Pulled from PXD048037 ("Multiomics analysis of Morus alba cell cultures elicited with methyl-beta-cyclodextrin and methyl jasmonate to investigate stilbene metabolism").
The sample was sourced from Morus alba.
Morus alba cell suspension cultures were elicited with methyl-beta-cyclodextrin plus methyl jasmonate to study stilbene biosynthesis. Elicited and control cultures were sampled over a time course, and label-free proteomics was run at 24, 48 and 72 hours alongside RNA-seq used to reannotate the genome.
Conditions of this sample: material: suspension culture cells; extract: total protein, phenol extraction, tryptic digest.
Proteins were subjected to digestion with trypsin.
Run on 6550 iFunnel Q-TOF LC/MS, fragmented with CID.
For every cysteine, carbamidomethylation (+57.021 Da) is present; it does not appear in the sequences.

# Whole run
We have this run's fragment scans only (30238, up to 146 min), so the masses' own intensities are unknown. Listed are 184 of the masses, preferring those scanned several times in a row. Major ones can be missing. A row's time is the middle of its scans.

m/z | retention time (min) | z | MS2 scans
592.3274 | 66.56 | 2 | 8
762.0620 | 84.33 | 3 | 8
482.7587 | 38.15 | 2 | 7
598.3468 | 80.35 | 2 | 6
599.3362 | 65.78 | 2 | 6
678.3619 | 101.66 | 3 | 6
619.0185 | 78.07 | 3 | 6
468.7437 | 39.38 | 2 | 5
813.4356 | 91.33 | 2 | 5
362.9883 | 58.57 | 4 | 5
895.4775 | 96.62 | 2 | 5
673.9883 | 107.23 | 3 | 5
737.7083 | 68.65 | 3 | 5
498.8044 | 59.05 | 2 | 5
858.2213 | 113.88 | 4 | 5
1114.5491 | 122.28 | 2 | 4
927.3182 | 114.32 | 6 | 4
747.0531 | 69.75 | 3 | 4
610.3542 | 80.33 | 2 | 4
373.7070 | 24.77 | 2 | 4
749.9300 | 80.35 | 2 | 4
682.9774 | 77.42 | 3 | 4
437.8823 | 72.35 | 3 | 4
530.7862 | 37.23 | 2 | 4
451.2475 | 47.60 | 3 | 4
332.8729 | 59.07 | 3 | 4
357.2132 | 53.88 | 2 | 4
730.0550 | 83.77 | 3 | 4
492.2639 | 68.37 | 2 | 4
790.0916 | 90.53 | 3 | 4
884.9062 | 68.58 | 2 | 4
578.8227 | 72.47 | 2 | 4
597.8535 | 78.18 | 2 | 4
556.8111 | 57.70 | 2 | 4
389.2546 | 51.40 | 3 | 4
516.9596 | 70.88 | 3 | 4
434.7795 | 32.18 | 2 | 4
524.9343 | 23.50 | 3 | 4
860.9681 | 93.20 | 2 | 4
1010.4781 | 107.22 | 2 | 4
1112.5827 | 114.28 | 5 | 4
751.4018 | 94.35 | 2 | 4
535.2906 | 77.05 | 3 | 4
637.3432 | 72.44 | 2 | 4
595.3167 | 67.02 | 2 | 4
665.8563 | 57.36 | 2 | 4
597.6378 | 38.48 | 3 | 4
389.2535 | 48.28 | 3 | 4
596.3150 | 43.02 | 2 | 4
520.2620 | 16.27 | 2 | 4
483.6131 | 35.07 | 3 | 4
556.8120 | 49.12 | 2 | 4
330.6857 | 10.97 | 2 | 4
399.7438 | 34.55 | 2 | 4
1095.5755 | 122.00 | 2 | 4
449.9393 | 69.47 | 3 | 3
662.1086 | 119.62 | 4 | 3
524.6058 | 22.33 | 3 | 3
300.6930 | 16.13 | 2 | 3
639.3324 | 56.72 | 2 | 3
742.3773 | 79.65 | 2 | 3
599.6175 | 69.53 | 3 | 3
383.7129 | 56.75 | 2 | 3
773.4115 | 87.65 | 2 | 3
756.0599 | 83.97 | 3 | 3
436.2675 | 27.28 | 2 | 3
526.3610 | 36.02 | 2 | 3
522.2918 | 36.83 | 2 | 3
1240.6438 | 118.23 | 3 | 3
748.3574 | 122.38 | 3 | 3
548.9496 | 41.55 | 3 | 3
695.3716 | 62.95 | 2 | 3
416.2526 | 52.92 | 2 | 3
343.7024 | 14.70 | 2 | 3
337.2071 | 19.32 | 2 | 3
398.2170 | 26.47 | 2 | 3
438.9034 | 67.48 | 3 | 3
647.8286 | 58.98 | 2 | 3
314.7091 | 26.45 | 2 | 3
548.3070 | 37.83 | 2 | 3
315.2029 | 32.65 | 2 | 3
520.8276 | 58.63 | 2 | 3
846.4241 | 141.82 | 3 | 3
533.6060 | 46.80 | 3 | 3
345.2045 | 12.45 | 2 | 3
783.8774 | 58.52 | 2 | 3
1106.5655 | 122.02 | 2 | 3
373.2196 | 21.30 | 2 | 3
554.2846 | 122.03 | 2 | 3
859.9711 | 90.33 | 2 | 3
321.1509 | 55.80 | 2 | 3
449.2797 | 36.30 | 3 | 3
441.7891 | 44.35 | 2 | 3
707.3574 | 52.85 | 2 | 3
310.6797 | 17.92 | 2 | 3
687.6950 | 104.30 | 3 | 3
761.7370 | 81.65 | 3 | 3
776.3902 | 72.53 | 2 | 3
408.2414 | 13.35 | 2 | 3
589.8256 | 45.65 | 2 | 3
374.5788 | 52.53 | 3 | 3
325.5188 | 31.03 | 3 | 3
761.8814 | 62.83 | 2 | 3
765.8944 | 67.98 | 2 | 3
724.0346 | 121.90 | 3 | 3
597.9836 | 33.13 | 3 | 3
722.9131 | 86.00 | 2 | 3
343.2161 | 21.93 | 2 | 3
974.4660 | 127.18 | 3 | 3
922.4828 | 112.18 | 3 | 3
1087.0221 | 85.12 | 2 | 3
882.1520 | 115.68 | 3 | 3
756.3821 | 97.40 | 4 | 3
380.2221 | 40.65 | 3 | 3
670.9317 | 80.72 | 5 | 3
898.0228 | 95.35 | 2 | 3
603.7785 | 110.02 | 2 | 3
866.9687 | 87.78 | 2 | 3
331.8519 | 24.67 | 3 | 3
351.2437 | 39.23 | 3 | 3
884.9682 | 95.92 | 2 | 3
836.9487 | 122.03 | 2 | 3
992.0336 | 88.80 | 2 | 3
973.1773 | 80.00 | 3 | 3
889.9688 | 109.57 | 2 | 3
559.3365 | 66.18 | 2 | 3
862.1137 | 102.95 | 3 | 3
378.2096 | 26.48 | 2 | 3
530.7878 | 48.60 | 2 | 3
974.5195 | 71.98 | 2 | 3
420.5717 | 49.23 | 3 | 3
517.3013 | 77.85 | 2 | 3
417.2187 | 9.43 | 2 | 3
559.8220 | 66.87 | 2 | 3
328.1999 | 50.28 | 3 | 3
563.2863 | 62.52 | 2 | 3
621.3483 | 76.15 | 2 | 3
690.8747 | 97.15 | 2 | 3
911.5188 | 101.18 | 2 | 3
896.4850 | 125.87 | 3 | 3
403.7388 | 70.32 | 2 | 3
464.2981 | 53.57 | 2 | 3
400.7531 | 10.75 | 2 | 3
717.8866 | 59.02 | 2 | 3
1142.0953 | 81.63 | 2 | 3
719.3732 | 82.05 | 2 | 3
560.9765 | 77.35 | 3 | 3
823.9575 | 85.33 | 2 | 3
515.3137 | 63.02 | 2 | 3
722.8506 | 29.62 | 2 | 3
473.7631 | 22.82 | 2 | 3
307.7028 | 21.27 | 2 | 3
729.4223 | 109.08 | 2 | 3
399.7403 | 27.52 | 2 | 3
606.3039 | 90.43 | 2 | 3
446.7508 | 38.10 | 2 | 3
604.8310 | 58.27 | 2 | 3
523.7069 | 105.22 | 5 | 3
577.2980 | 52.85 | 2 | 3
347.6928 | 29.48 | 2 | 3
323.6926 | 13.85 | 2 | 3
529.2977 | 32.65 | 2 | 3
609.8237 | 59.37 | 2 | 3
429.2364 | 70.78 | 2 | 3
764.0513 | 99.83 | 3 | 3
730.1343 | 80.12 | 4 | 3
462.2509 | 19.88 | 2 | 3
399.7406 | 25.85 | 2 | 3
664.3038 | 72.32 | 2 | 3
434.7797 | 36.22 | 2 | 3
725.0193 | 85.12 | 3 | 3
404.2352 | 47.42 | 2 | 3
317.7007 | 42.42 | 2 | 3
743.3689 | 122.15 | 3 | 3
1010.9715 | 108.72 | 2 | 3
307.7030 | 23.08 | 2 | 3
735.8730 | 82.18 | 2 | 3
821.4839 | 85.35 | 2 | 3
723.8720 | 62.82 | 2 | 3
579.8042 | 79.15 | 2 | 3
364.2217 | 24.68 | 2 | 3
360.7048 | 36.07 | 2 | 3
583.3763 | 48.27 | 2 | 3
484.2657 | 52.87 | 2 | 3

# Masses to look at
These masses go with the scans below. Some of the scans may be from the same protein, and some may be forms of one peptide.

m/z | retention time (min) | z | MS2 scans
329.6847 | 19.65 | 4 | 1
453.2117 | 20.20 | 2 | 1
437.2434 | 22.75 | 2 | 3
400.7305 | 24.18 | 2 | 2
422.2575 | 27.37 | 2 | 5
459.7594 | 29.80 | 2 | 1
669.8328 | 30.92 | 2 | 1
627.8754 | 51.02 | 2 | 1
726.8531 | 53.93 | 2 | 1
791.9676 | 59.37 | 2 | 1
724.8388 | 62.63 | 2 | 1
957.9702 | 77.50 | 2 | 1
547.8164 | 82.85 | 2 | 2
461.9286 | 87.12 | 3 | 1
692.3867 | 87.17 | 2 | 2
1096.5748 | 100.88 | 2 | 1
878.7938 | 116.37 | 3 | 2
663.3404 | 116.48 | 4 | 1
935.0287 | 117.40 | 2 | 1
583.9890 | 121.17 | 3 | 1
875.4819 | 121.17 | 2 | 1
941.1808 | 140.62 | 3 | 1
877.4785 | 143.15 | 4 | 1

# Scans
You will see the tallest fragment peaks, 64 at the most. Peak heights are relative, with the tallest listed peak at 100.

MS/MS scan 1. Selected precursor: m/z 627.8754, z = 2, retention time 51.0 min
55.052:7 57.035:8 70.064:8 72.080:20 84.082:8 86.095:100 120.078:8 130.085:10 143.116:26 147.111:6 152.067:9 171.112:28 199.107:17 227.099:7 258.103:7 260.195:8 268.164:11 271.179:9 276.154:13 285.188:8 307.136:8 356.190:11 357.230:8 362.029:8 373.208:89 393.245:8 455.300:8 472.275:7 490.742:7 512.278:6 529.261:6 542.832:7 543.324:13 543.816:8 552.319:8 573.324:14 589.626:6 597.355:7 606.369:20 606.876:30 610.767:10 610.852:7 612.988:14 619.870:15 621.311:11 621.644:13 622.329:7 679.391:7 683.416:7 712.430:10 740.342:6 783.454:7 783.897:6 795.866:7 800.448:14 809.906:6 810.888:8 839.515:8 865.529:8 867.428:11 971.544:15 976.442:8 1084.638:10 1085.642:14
Best candidate: AVIK[Carbamyl]NLTVPEK
Est. probability: 90%
Annotation:
| m/z | ion |
|---|---|
| 86.095 | imm. L/I |
| 373.208 | y3 |
| 171.112 | b2 |
| 143.116 | a2 |
| 72.080 | imm. V |
| 971.544 | y8 |
| 573.324 | y5 |
| 800.448 | y7 |
| 276.154 | y2 |
| 130.085 | y1-NH3 |
| 1084.638 | y9 |
| 455.300 | b4 |
| 70.064 | imm. P |
| 552.319 | b5-NH3 |
| 472.275 | y4 |
| 147.111 | y1 |

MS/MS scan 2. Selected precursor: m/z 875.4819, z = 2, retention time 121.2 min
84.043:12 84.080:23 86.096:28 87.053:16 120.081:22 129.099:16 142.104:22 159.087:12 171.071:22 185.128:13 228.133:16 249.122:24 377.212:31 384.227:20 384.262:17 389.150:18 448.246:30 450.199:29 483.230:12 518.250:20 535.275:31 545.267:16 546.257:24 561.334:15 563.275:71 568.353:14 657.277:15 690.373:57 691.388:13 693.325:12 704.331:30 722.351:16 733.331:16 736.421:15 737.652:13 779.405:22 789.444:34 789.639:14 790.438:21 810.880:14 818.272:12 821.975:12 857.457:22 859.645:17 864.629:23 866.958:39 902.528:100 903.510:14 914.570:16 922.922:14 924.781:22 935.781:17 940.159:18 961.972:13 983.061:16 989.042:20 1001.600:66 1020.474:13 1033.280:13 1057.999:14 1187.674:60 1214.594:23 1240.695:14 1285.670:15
Best candidate: FTSNLWVLVEIATTR
Est. probability: 99%
Annotation:
| m/z | ion |
|---|---|
| 902.528 | y8 |
| 563.275 | b5 |
| 1001.600 | y9 |
| 1187.674 | y10 |
| 690.373 | y6 |
| 866.958 | p-NH3(2+) |
| 789.444 | y7 |
| 377.212 | y3 |
| 448.246 | y4 |
| 450.199 | b4 |
| 86.096 | imm. L/I |
| 249.122 | b2 |
| 546.257 | b5-NH3 |
| 120.081 | imm. F |
| 228.133 | internal NL |
| 545.267 | b5-H2O |
| 561.334 | y5 |
| 1285.670 | b11-NH3 |
| 185.128 | internal IA |
| 84.043 | imm. E-H2O |

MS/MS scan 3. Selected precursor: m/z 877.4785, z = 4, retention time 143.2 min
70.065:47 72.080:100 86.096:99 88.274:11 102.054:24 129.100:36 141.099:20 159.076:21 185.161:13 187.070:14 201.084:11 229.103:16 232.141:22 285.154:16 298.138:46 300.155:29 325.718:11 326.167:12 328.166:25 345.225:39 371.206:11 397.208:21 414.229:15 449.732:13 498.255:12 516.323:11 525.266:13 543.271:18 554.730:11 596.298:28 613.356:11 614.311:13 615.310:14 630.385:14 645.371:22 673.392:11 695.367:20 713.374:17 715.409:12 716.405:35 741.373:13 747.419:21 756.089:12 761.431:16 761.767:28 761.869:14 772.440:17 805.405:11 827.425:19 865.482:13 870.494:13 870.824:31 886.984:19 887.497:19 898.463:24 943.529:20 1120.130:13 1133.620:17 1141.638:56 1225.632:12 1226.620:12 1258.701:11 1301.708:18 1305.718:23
Best candidate: GELAATAVNAPMVPAEVLTELKPFVELAEK[Carbamyl]LGR
Est. probability: 90%
Annotation:
| m/z | ion |
|---|---|
| 72.080 | imm. V |
| 86.096 | imm. L/I |
| 1141.638 | y20(2+) |
| 70.065 | imm. P |
| 298.138 | internal PAE |
| 345.225 | y3 |
| 716.405 | y6 |
| 870.824 | y23(3+) M+1 |
| 300.155 | b3 |
| 596.298 | b7-H2O |
| 761.767 | y20(3+) M+1 |
| 328.166 | internal PMV |
| 102.054 | imm. E |
| 898.463 | b10 |
| 645.371 | y5 |
| 232.141 | y2 |
| 397.208 | internal VPAE |
| 159.076 | a2 |
| 695.367 | b8-H2O |
| 943.529 | y16(2+) |
| 886.984 | y15(2+) |
| 827.425 | b9 |
| 543.271 | b6 |
| 1301.708 | y11 |
| 713.374 | b8 |
| 285.154 | internal AVN |
| 761.431 | y20(3+) |
| 187.070 | b2 |
| 870.494 | y23(3+) |
| 525.266 | b6-H2O |
| 614.311 | b7 |
| 1225.632 | b13 |
| 715.409 | y12(2+) |
| 516.323 | y4 |

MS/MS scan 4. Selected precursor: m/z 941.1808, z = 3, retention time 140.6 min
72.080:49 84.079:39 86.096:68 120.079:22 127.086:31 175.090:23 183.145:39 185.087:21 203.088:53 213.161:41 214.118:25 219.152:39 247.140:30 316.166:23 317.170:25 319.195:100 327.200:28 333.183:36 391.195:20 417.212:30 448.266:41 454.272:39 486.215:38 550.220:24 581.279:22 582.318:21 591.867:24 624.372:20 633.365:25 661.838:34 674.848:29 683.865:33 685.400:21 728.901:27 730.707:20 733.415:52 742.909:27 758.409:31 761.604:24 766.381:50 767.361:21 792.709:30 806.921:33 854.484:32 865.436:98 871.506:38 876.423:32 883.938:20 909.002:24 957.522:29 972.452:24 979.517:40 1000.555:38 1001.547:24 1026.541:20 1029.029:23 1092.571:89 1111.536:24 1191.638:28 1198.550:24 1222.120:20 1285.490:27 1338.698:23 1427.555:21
Best candidate: AMITK[Carbamyl]GLIEPISSVFVNLVNADFTAK
Est. probability: 40%
Annotation:
| m/z | ion |
|---|---|
| 319.195 | y3 |
| 865.436 | y8 |
| 1092.571 | y10 |
| 86.096 | imm. L/I |
| 203.088 | b2 |
| 733.415 | b14-H2O(2+) |
| 766.381 | y7 |
| 72.080 | imm. V |
| 84.079 | imm. K-NH3 |
| 1000.555 | b9 |
| 871.506 | b8 |
| 683.865 | b13-H2O(2+) |
| 854.484 | b8-NH3 |
| 758.409 | b7 |
| 417.212 | b4 |
| 1191.638 | y11 |
| 327.200 | internal VNL |
| 214.118 | internal VN |
| 1338.698 | y12 |
| 316.166 | b3 |
| 175.090 | a2 |
| 120.079 | imm. F |

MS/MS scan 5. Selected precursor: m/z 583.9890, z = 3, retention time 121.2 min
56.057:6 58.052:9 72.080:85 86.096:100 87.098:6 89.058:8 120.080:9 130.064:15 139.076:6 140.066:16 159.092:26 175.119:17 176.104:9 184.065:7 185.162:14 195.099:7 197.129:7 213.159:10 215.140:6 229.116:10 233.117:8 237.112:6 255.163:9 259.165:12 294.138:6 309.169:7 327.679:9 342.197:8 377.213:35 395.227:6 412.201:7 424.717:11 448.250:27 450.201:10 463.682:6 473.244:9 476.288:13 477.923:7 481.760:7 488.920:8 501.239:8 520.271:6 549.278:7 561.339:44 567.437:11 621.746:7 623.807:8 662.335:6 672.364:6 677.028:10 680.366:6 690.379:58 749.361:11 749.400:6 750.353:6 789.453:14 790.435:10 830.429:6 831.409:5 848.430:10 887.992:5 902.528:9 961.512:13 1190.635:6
The same neutral mass as scan 2, at another charge and at about the same time. Shared peaks include that scan's b4, y3, y4, y5, y6, y7 and y8.
Best candidate: FTSNLWVLVEIATTR
Est. probability: 99%
Annotation:
| m/z | ion |
|---|---|
| 86.096 | imm. L/I |
| 72.080 | imm. V |
| 690.379 | y6 |
| 561.339 | y5 |
| 377.213 | y3 |
| 448.250 | y4 |
| 159.092 | imm. W |
| 175.119 | y1 |
| 789.453 | y7 |
| 961.512 | b8 |
| 749.361 | b6 |
| 229.116 | internal VE |
| 848.430 | b7 |
| 213.159 | internal VL |
| 450.201 | b4 |
| 902.528 | y8 |
| 120.080 | imm. F |
| 395.227 | y7(2+) |
| 87.098 | imm. L/I M+1 |
| 830.429 | b7-H2O |
| 672.364 | y6-H2O |
| 831.409 | b7-NH3 |

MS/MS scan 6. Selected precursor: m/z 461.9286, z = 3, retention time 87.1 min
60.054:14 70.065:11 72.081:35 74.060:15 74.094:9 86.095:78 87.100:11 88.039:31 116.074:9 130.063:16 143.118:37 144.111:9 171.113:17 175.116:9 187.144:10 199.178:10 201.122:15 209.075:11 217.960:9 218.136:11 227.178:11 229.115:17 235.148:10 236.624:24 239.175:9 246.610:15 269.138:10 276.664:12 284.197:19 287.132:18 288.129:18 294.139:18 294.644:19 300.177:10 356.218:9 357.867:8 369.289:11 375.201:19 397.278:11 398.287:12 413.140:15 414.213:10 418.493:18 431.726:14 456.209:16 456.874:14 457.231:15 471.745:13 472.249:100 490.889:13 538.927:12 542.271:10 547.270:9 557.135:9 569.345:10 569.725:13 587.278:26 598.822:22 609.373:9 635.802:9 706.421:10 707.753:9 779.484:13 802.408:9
Best candidate: AVLLWTLDPAER
Est. probability: 99%
Annotation:
| m/z | ion |
|---|---|
| 472.249 | y4 |
| 86.095 | imm. L/I |
| 143.118 | a2 |
| 72.081 | imm. V |
| 88.039 | imm. D |
| 587.278 | y5 |
| 598.822 | y10-NH3(2+) |
| 375.201 | y3 |
| 284.197 | b3 |
| 294.139 | y5(2+) |
| 287.132 | y2-NH3 |
| 171.113 | b2 |
| 74.060 | imm. T |
| 779.484 | b7-H2O |
| 87.100 | imm. L/I M+1 |
| 70.065 | imm. P |
| 397.278 | b4 |
| 542.271 | y9-NH3(2+) |
| 175.116 | y1 |

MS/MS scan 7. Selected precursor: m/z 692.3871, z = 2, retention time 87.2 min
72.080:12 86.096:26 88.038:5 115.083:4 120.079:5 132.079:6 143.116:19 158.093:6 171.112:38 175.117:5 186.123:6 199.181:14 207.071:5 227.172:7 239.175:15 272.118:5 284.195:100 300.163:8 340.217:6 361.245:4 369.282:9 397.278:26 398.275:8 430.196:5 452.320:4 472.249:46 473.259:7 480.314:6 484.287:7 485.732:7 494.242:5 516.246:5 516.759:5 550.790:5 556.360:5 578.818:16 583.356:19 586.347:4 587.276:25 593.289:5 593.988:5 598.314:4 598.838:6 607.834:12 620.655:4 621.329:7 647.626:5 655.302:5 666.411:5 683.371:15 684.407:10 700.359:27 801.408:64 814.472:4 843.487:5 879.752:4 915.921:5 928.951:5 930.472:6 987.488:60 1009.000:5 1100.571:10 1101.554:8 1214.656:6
Same neutral mass as scan 6, in a different charge state and at about the same time. Recurring here: scan 6's b2, b3, b4, y1, y4 and y5.
Best candidate: AVLLWTLDPAER
Est. probability: 99%
Annotation:
| m/z | ion |
|---|---|
| 284.195 | b3 |
| 801.408 | y7 |
| 987.488 | y8 |
| 472.249 | y4 |
| 171.112 | b2 |
| 700.359 | y6 |
| 86.096 | imm. L/I |
| 397.278 | b4 |
| 587.276 | y5 |
| 143.116 | a2 |
| 583.356 | b5 |
| 683.371 | p-H2O(2+) |
| 199.181 | internal LL-CO |
| 72.080 | imm. V |
| 1100.571 | y9 |
| 684.407 | b6 |
| 369.282 | a4 |
| 485.732 | y8-NH3(2+) |
| 227.172 | internal LL |
| 158.093 | y1-NH3 |
| 550.790 | y9(2+) |
| 175.117 | y1 |
| 494.242 | y8(2+) |
| 88.038 | imm. D |
| 516.246 | internal WTLD |

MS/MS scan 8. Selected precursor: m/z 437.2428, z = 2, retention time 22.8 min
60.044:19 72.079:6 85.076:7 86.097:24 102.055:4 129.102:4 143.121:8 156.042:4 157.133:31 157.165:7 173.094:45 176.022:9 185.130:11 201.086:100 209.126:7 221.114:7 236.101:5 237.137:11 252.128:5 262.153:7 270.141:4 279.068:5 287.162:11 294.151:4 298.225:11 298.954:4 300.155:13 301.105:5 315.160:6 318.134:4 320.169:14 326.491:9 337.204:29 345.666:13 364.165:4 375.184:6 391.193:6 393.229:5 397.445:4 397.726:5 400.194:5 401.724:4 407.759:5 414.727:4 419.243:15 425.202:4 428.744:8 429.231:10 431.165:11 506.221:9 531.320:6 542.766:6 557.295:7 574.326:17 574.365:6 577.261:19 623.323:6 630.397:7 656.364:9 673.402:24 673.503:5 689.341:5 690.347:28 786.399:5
Best candidate: AEVDLK[Carbamyl]R
Est. probability: 60%
Annotation:
| m/z | ion |
|---|---|
| 201.086 | b2 |
| 173.094 | a2 |
| 337.204 | y5(2+) |
| 673.402 | y5 |
| 86.097 | imm. L/I |
| 574.326 | y4 |
| 300.155 | b3 |
| 656.364 | y5-NH3 |
| 557.295 | y4-NH3 |
| 72.079 | imm. V |
| 102.055 | imm. E |
| 401.724 | y6(2+) |

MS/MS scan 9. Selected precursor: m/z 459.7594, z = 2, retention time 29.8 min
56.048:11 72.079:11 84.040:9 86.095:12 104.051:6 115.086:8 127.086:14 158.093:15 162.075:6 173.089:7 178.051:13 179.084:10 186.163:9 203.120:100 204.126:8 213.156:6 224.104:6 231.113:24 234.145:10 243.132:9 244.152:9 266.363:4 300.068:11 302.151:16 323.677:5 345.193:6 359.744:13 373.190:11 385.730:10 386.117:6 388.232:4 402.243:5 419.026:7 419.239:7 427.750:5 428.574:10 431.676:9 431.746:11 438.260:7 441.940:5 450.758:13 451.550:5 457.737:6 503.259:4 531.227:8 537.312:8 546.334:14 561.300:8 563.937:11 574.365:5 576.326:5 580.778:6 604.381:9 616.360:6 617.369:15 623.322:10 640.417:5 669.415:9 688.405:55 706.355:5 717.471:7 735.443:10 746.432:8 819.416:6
Best candidate: no peptide assigned

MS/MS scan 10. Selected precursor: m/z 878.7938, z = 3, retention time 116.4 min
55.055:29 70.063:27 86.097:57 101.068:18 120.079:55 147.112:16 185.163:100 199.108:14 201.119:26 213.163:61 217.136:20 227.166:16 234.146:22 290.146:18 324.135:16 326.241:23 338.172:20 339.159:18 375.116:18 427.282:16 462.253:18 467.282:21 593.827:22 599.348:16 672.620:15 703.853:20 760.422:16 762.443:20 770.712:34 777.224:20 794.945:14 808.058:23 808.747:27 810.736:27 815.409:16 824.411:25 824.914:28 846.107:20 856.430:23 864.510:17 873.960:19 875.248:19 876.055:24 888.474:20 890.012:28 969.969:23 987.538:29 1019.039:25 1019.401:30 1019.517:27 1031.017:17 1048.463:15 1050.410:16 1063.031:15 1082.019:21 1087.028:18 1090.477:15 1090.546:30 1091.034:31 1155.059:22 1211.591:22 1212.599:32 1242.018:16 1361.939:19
Best candidate: VILEGSPESPLDFIQVQIANVESK and a sodium ion in place of a proton (+21.982 Da), position not fixed by the fragments
Est. probability: 40%
Annotation:
| m/z | ion |
|---|---|
| 185.163 | a2 |
| 213.163 | b2 |
| 86.097 | imm. L/I |
| 120.079 | imm. F |
| 1090.546 | y20(2+) |
| 987.538 | y9 |
| 70.063 | imm. P |
| 969.969 | y17(2+) |
| 326.241 | b3 |
| 1155.059 | y21(2+) |
| 1211.591 | y22(2+) |
| 234.146 | y2 |
| 1082.019 | y20-NH3(2+) |
| 888.474 | y8 |
| 462.253 | y4 |
| 147.112 | y1 |
| 599.348 | b6 |
| 760.422 | y7 |

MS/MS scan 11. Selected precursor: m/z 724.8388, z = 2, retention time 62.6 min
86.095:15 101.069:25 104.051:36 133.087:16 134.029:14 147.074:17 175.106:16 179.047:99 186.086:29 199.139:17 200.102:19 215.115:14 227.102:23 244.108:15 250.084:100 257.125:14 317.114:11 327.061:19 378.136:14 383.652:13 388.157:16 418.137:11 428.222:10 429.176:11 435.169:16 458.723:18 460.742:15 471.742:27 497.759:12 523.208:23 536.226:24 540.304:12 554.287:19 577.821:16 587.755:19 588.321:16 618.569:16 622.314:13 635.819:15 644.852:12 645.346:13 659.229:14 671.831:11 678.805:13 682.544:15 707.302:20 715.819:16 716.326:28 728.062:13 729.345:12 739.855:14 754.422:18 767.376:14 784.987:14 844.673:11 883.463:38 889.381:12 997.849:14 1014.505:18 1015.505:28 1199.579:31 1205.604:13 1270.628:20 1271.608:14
Best candidate: LIHFSGVEMGQAC
Est. probability: 70%
Annotation:
| m/z | ion |
|---|---|
| 250.084 | y2 |
| 179.047 | y1 |
| 883.463 | b8 |
| 104.051 | imm. M |
| 1199.579 | b11 |
| 716.326 | p-NH3(2+) |
| 101.069 | imm. Q |
| 1270.628 | b12 |
| 1014.505 | b9 |
| 754.422 | b7 |
| 435.169 | y4 |
| 715.819 | p-H2O(2+) |
| 635.819 | b12(2+) |
| 86.095 | imm. L/I |
| 257.125 | internal GQA |
| 418.137 | y4-NH3 |

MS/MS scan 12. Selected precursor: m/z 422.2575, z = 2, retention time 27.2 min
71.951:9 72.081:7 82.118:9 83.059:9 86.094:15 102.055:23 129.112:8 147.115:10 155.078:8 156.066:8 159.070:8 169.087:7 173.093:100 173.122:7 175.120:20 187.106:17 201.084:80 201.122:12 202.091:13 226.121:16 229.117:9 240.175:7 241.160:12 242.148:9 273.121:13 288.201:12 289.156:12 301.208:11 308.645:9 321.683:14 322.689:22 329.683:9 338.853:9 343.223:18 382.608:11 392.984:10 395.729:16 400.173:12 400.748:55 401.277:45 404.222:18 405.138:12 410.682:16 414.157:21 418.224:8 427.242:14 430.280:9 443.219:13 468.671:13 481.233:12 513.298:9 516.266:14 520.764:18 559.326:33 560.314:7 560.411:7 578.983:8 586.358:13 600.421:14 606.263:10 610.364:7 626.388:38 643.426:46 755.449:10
Best candidate: AEAK[Carbamyl]ILR
Est. probability: 90%
Annotation:
| m/z | ion |
|---|---|
| 173.093 | a2 |
| 201.084 | b2 |
| 643.426 | y5 |
| 401.277 | y3 |
| 626.388 | y5-NH3 |
| 102.055 | imm. E |
| 175.120 | y1 |
| 86.094 | imm. L/I |
| 443.219 | b4 |
| 288.201 | y2 |
| 755.449 | y6-NH3 |
| 129.112 | imm. R |

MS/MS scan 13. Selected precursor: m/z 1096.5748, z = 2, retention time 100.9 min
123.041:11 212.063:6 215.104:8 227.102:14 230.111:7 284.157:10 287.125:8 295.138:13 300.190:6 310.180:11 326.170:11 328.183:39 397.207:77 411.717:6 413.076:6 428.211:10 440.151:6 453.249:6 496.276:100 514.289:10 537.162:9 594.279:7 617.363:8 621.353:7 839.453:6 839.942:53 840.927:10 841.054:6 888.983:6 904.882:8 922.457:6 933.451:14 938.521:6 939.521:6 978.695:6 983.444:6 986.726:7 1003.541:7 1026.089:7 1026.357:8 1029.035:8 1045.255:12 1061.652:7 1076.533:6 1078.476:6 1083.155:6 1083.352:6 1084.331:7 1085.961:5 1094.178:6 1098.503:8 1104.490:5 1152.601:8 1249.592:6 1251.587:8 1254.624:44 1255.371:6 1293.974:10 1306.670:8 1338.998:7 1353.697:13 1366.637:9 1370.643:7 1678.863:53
Best candidate: [Acetyl]-ATLSVPEVVPSPLEDAEQLR
Est. probability: 90%
Annotation:
| m/z | ion |
|---|---|
| 496.276 | b5-H2O |
| 397.207 | b4-H2O |
| 839.942 | y15(2+) |
| 1678.863 | y15 |
| 1254.624 | y11 |
| 328.183 | b3 |
| 227.102 | internal PE |
| 1353.697 | y12 |
| 310.180 | b3-H2O |
| 326.170 | internal VPE |
| 514.289 | b5 |
| 215.104 | b2 |
| 939.521 | b9 M+1 |
| 938.521 | b9 |
| 300.190 | a3 |
| 839.453 | b8 |

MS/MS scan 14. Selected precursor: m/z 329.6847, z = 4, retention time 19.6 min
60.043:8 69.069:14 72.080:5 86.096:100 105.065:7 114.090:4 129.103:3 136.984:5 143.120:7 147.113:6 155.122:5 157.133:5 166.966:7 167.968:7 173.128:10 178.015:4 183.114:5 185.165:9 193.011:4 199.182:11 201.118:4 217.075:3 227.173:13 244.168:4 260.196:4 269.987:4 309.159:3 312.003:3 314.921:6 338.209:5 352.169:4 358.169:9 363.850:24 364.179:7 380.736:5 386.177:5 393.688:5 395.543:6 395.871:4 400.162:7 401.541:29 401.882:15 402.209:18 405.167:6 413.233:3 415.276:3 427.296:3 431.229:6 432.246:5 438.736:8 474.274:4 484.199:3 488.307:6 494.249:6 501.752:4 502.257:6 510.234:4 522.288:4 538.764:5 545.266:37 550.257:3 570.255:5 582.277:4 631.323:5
Best candidate: ILSQDKEHFAK
Est. probability: 90%
Annotation:
| m/z | ion |
|---|---|
| 86.096 | imm. L/I |
| 545.266 | y9(2+) |
| 401.541 | y10(3+) |
| 363.850 | y9(3+) |
| 227.173 | b2 |
| 199.182 | a2 |
| 60.043 | imm. S |
| 147.113 | y1 |
| 183.114 | y3(2+) |
| 631.323 | y5 |
| 501.752 | y8(2+) |
| 129.103 | y1-H2O |

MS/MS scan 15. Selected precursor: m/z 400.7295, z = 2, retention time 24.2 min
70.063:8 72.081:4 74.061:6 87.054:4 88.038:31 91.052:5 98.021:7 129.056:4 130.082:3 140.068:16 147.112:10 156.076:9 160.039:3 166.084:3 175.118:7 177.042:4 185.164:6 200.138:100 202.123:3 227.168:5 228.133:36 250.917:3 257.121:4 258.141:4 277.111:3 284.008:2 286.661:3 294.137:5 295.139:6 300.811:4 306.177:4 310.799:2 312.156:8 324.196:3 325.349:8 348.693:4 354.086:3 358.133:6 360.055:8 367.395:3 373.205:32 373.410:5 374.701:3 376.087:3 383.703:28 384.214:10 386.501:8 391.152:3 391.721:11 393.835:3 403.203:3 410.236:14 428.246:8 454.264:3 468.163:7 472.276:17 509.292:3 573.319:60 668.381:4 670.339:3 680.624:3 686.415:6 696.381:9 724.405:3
Against scan 1, the neutral mass is about 454.29 Da lighter. Shared peaks include that scan's y1, y3, y4 and y5.
Best candidate: NLTVPEK
Est. probability: 95%
Annotation:
| m/z | ion |
|---|---|
| 200.138 | a2 |
| 573.319 | y5 |
| 228.133 | b2 |
| 373.205 | y3 |
| 472.276 | y4 |
| 410.236 | b4-H2O |
| 391.721 | p-H2O(2+) |
| 147.112 | y1 |
| 70.063 | imm. P |
| 312.156 | b3-NH3 |
| 428.246 | b4 |
| 686.415 | y6 |
| 72.081 | imm. V |
| 258.141 | y2-H2O |
| 87.054 | a1 |
| 454.264 | y4-H2O |

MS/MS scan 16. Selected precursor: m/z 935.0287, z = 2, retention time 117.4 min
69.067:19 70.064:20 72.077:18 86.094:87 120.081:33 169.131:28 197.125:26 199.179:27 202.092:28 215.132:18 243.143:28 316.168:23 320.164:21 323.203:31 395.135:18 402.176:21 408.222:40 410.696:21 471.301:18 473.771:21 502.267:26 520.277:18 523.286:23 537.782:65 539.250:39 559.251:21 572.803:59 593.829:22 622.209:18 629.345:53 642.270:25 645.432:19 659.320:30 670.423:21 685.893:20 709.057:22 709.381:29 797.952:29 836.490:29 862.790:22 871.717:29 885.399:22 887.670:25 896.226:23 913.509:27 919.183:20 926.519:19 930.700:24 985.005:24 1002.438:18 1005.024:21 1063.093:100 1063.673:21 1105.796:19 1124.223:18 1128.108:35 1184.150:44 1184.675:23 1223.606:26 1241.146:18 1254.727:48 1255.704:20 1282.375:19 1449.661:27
Best candidate: not identified

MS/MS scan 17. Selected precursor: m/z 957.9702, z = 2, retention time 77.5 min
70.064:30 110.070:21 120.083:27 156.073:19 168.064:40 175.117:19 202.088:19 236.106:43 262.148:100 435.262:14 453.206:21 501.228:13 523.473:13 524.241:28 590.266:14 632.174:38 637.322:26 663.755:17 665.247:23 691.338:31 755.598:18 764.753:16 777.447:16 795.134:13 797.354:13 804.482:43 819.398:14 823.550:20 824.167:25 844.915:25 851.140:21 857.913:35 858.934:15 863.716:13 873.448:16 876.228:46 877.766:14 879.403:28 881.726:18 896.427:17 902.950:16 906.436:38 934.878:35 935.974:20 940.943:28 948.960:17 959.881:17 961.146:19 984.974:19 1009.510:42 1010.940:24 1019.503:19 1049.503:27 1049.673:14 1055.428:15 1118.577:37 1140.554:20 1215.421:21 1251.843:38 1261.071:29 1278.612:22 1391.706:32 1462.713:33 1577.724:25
Best candidate: SLHDALCVLSQTVNDSR
Est. probability: 99%
Annotation:
| m/z | ion |
|---|---|
| 262.148 | y2 |
| 1009.510 | b9 |
| 906.436 | y8 |
| 1118.577 | y10 |
| 857.913 | y15(2+) |
| 1462.713 | y13 |
| 1391.706 | y12 |
| 691.338 | y6 |
| 524.241 | b5 |
| 637.322 | b6 |
| 1278.612 | y11 |
| 110.070 | imm. H |
| 453.206 | b4 |
| 175.117 | y1 |
| 1019.503 | y9 |
| 896.427 | b8 |
| 948.960 | p-H2O(2+) |
| 819.398 | y7 |
| 797.354 | b7 |

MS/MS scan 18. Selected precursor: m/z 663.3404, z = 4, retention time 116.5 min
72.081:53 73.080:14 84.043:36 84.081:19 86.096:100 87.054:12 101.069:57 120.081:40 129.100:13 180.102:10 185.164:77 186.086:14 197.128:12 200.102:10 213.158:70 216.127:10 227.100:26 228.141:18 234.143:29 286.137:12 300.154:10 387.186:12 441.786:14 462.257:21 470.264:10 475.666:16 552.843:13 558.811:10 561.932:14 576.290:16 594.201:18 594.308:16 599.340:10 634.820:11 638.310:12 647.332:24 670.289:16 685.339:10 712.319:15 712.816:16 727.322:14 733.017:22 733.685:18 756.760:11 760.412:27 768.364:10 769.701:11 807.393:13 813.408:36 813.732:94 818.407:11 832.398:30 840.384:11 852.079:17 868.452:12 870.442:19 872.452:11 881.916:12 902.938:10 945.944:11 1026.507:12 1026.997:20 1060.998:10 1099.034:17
Best candidate: VILEGSPESPLDFIQVQIANVESK plus a potassium ion in place of a proton (+37.956 Da), site not determined
Est. probability: 40%
Annotation:
| m/z | ion |
|---|---|
| 86.096 | imm. L/I |
| 185.164 | a2 |
| 213.158 | b2 |
| 101.069 | imm. Q |
| 72.081 | imm. V |
| 120.081 | imm. F |
| 84.043 | imm. E-H2O |
| 234.143 | y2 |
| 760.412 | y7 |
| 647.332 | y6 |
| 462.257 | y4 |
| 84.081 | imm. K-NH3 |
| 576.290 | y5 |
| 129.100 | y1-H2O |
| 1026.507 | y18(2+) |
| 87.054 | imm. N |
| 387.186 | internal LEGS |
| 599.340 | b6 |
| 1060.998 | y19-H2O(2+) |
| 300.154 | internal LEG |

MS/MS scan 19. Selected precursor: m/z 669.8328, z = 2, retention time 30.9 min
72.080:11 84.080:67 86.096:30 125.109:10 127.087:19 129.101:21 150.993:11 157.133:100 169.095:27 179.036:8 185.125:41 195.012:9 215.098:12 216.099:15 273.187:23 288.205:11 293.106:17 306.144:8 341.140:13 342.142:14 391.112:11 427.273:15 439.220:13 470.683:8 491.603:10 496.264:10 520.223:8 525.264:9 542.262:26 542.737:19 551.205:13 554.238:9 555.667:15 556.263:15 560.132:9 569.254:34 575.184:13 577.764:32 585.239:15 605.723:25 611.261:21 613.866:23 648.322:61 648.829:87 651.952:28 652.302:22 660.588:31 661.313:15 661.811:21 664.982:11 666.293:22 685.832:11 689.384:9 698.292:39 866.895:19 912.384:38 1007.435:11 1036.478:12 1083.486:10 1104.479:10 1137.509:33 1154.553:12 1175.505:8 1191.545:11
Best candidate: AIAK[Carbamyl]DVSGDYEK
Est. probability: 90%
Annotation:
| m/z | ion |
|---|---|
| 157.133 | a2 |
| 84.080 | imm. K-NH3 |
| 185.125 | b2 |
| 698.292 | y6 |
| 912.384 | y8 |
| 569.254 | y10-NH3(2+) |
| 1137.509 | y10-NH3 |
| 577.764 | y10(2+) |
| 86.096 | imm. L/I |
| 611.261 | y5 |
| 661.811 | p-NH3(2+) M+1 |
| 129.101 | y1-H2O |
| 661.313 | p-NH3(2+) |
| 341.140 | y6-NH3(2+) |
| 439.220 | y3 |
| 72.080 | imm. V |
| 1083.486 | y9 |
| 525.264 | b5-NH3 |
| 554.238 | y4 |
| 1175.505 | b11-NH3 |

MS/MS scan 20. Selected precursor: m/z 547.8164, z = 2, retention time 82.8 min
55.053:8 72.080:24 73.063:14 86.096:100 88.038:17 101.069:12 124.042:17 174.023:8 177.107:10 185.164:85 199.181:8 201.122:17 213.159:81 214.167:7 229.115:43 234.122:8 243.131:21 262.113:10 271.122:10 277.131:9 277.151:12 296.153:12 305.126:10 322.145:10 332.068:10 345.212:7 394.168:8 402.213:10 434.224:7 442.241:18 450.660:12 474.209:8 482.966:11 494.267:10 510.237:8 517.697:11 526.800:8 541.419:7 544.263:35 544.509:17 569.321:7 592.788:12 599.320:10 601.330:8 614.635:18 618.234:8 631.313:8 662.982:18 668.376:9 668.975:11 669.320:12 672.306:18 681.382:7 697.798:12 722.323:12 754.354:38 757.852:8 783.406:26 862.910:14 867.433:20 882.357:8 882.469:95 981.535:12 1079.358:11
Best candidate: LVVDNFLFK
Est. probability: 98%
Annotation:
| m/z | ion |
|---|---|
| 86.096 | imm. L/I |
| 882.469 | y7 |
| 185.164 | a2 |
| 213.159 | b2 |
| 783.406 | y6 |
| 72.080 | imm. V |
| 88.038 | imm. D |
| 277.151 | y2-NH3 |
| 981.535 | y8 |
| 668.376 | y5 |

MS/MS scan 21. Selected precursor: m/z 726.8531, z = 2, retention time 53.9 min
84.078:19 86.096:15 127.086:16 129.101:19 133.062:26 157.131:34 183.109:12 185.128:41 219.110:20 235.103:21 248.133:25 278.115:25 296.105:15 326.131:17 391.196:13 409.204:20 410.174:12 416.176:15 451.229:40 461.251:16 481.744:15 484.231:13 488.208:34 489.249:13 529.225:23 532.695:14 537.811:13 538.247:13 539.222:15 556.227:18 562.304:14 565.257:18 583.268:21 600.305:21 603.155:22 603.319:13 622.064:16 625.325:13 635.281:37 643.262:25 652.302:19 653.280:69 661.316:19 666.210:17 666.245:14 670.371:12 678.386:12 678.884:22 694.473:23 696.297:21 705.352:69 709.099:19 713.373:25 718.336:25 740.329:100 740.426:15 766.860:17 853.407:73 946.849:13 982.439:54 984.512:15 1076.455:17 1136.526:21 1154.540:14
Best candidate: ALDK[Carbamyl]ELSSDFER
Est. probability: 90%
Annotation:
| m/z | ion |
|---|---|
| 740.329 | y6 |
| 853.407 | y7 |
| 653.280 | y5 |
| 982.439 | y8 |
| 185.128 | b2 |
| 451.229 | y3 |
| 635.281 | y5-H2O |
| 157.131 | a2 |
| 718.336 | p-NH3(2+) |
| 713.373 | b6 |
| 1136.526 | y9-NH3 |
| 583.268 | b5-NH3 |
| 600.305 | b5 |
| 416.176 | internal DK[Carbamyl]E |
| 86.096 | imm. L/I |

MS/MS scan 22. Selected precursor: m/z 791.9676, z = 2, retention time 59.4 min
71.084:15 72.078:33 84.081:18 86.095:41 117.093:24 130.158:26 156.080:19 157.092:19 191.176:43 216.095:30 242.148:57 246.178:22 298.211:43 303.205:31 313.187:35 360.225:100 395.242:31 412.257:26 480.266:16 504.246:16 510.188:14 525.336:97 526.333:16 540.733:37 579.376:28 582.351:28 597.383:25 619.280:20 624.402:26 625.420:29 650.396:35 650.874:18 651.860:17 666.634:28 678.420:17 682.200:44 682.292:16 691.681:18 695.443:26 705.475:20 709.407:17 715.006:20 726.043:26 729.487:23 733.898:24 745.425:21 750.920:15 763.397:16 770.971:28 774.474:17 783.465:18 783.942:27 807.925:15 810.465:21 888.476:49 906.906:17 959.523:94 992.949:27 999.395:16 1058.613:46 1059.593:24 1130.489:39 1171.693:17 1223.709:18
Best candidate: LAVQLVAGGSGVK[Carbamyl]NVK
Est. probability: 35%
Annotation:
| m/z | ion |
|---|---|
| 360.225 | y3 |
| 525.336 | b5 |
| 959.523 | y10 |
| 888.476 | y9 |
| 1058.613 | y11 |
| 86.095 | imm. L/I |
| 72.078 | imm. V |
| 412.257 | b4 |
| 624.402 | b6 |
| 695.443 | b7 |
| 246.178 | y2 |
| 1223.709 | b13 |
| 84.081 | imm. K-NH3 |
| 783.465 | p-NH3(2+) |
| 678.420 | b7-NH3 |
| 1171.693 | y12 |
| 480.266 | y10(2+) |

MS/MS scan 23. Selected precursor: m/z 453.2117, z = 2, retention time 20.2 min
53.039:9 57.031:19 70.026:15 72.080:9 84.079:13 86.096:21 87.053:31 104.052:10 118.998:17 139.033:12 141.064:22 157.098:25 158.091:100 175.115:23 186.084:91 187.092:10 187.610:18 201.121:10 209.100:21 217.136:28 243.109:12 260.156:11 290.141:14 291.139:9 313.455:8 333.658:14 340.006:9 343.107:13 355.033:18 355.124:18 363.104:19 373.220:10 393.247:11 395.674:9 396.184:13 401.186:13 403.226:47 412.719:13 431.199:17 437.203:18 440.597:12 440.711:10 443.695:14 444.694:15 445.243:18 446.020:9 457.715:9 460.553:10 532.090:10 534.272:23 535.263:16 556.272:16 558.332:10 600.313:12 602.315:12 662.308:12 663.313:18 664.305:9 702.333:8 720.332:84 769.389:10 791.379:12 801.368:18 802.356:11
Best candidate: NAGEMLDR
Est. probability: 99%
Annotation:
| m/z | ion |
|---|---|
| 158.091 | a2 |
| 186.084 | b2 |
| 720.332 | y6 |
| 403.226 | y3 |
| 534.272 | y4 |
| 86.096 | imm. L/I |
| 663.313 | y5 |
| 355.124 | b4-NH3 |
| 444.694 | p-NH3(2+) |
| 290.141 | y2 |
| 396.184 | y7(2+) |
| 243.109 | b3 |
| 791.379 | y7 |
| 104.052 | imm. M |
| 702.333 | y6-H2O |

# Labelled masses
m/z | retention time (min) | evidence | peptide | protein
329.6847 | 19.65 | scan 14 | ILSQDKEHFAK | CCT-beta (W9S424)
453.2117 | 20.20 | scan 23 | NAGEMLDR | ATP synthase subunit gamma, mitochondrial (W9RZL6)
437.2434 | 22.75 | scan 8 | AEVDLK[Carbamyl]R (uncertain) | Annexin (W9QYY2), if the peptide is right
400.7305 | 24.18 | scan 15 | NLTVPEK | Annexin (W9QYY2)
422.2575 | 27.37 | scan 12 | AEAK[Carbamyl]ILR | Annexin (W9QYY2)
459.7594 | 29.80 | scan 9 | unknown | -
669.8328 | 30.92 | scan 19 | AIAK[Carbamyl]DVSGDYEK | Annexin (W9QYY2)
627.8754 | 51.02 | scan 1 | AVIK[Carbamyl]NLTVPEK | Annexin (W9QYY2)
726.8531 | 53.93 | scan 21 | ALDK[Carbamyl]ELSSDFER | Annexin (W9QYY2)
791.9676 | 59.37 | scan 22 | LAVQLVAGGSGVK[Carbamyl]NVK (only a guess) | D-3-phosphoglycerate dehydrogenase (W9RY65), if the peptide is right
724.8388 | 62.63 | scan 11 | LIHFSGVEMGQAC (uncertain) | CCT-beta (W9S424), if the peptide is right
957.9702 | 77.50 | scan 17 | SLHDALCVLSQTVNDSR | CCT-beta (W9S424)
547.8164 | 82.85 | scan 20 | LVVDNFLFK | IDI
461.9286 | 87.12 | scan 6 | AVLLWTLDPAER | Annexin (W9QYY2)
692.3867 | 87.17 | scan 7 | AVLLWTLDPAER | Annexin (W9QYY2)
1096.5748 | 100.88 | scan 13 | [Acetyl]-ATLSVPEVVPSPLEDAEQLR | Annexin (W9QYY2)
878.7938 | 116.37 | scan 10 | VILEGSPESPLDFIQVQIANVESK with a sodium ion in place of a proton (+21.982 Da) (unlocalised) (only a guess) | D-3-phosphoglycerate dehydrogenase (W9RY65), if the peptide is right
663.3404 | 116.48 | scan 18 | VILEGSPESPLDFIQVQIANVESK and a potassium ion in place of a proton (+37.956 Da), position not fixed by the fragments (only a guess) | D-3-phosphoglycerate dehydrogenase (W9RY65), if the peptide is right
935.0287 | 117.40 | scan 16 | unknown | -
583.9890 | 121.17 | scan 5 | FTSNLWVLVEIATTR | Annexin (W9QYY2)
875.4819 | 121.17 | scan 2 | FTSNLWVLVEIATTR | Annexin (W9QYY2)
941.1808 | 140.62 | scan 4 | AMITK[Carbamyl]GLIEPISSVFVNLVNADFTAK (only a guess) | D-3-phosphoglycerate dehydrogenase (W9RY65), if the peptide is right
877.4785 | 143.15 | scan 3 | GELAATAVNAPMVPAEVLTELKPFVELAEK[Carbamyl]LGR | D-3-phosphoglycerate dehydrogenase (W9RY65)

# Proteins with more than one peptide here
- Scans 1, 2, 5, 6, 7, 12, 13, 15, 19 and 21: 8 peptides of Annexin (L484_022108, W9QYY2, Morus notabilis). These scans cover residues 2-21, 64-87, 99-113, 170-176, 234-244 and 294-305 of its 316 residues. Scan 8 may belong here too.
- Scans 14 and 17: 2 peptides of CCT-beta (L484_011662, W9S424, Morus notabilis). These scans cover residues 226-236 and 444-460 of its 587 residues. Scan 11 may belong here too.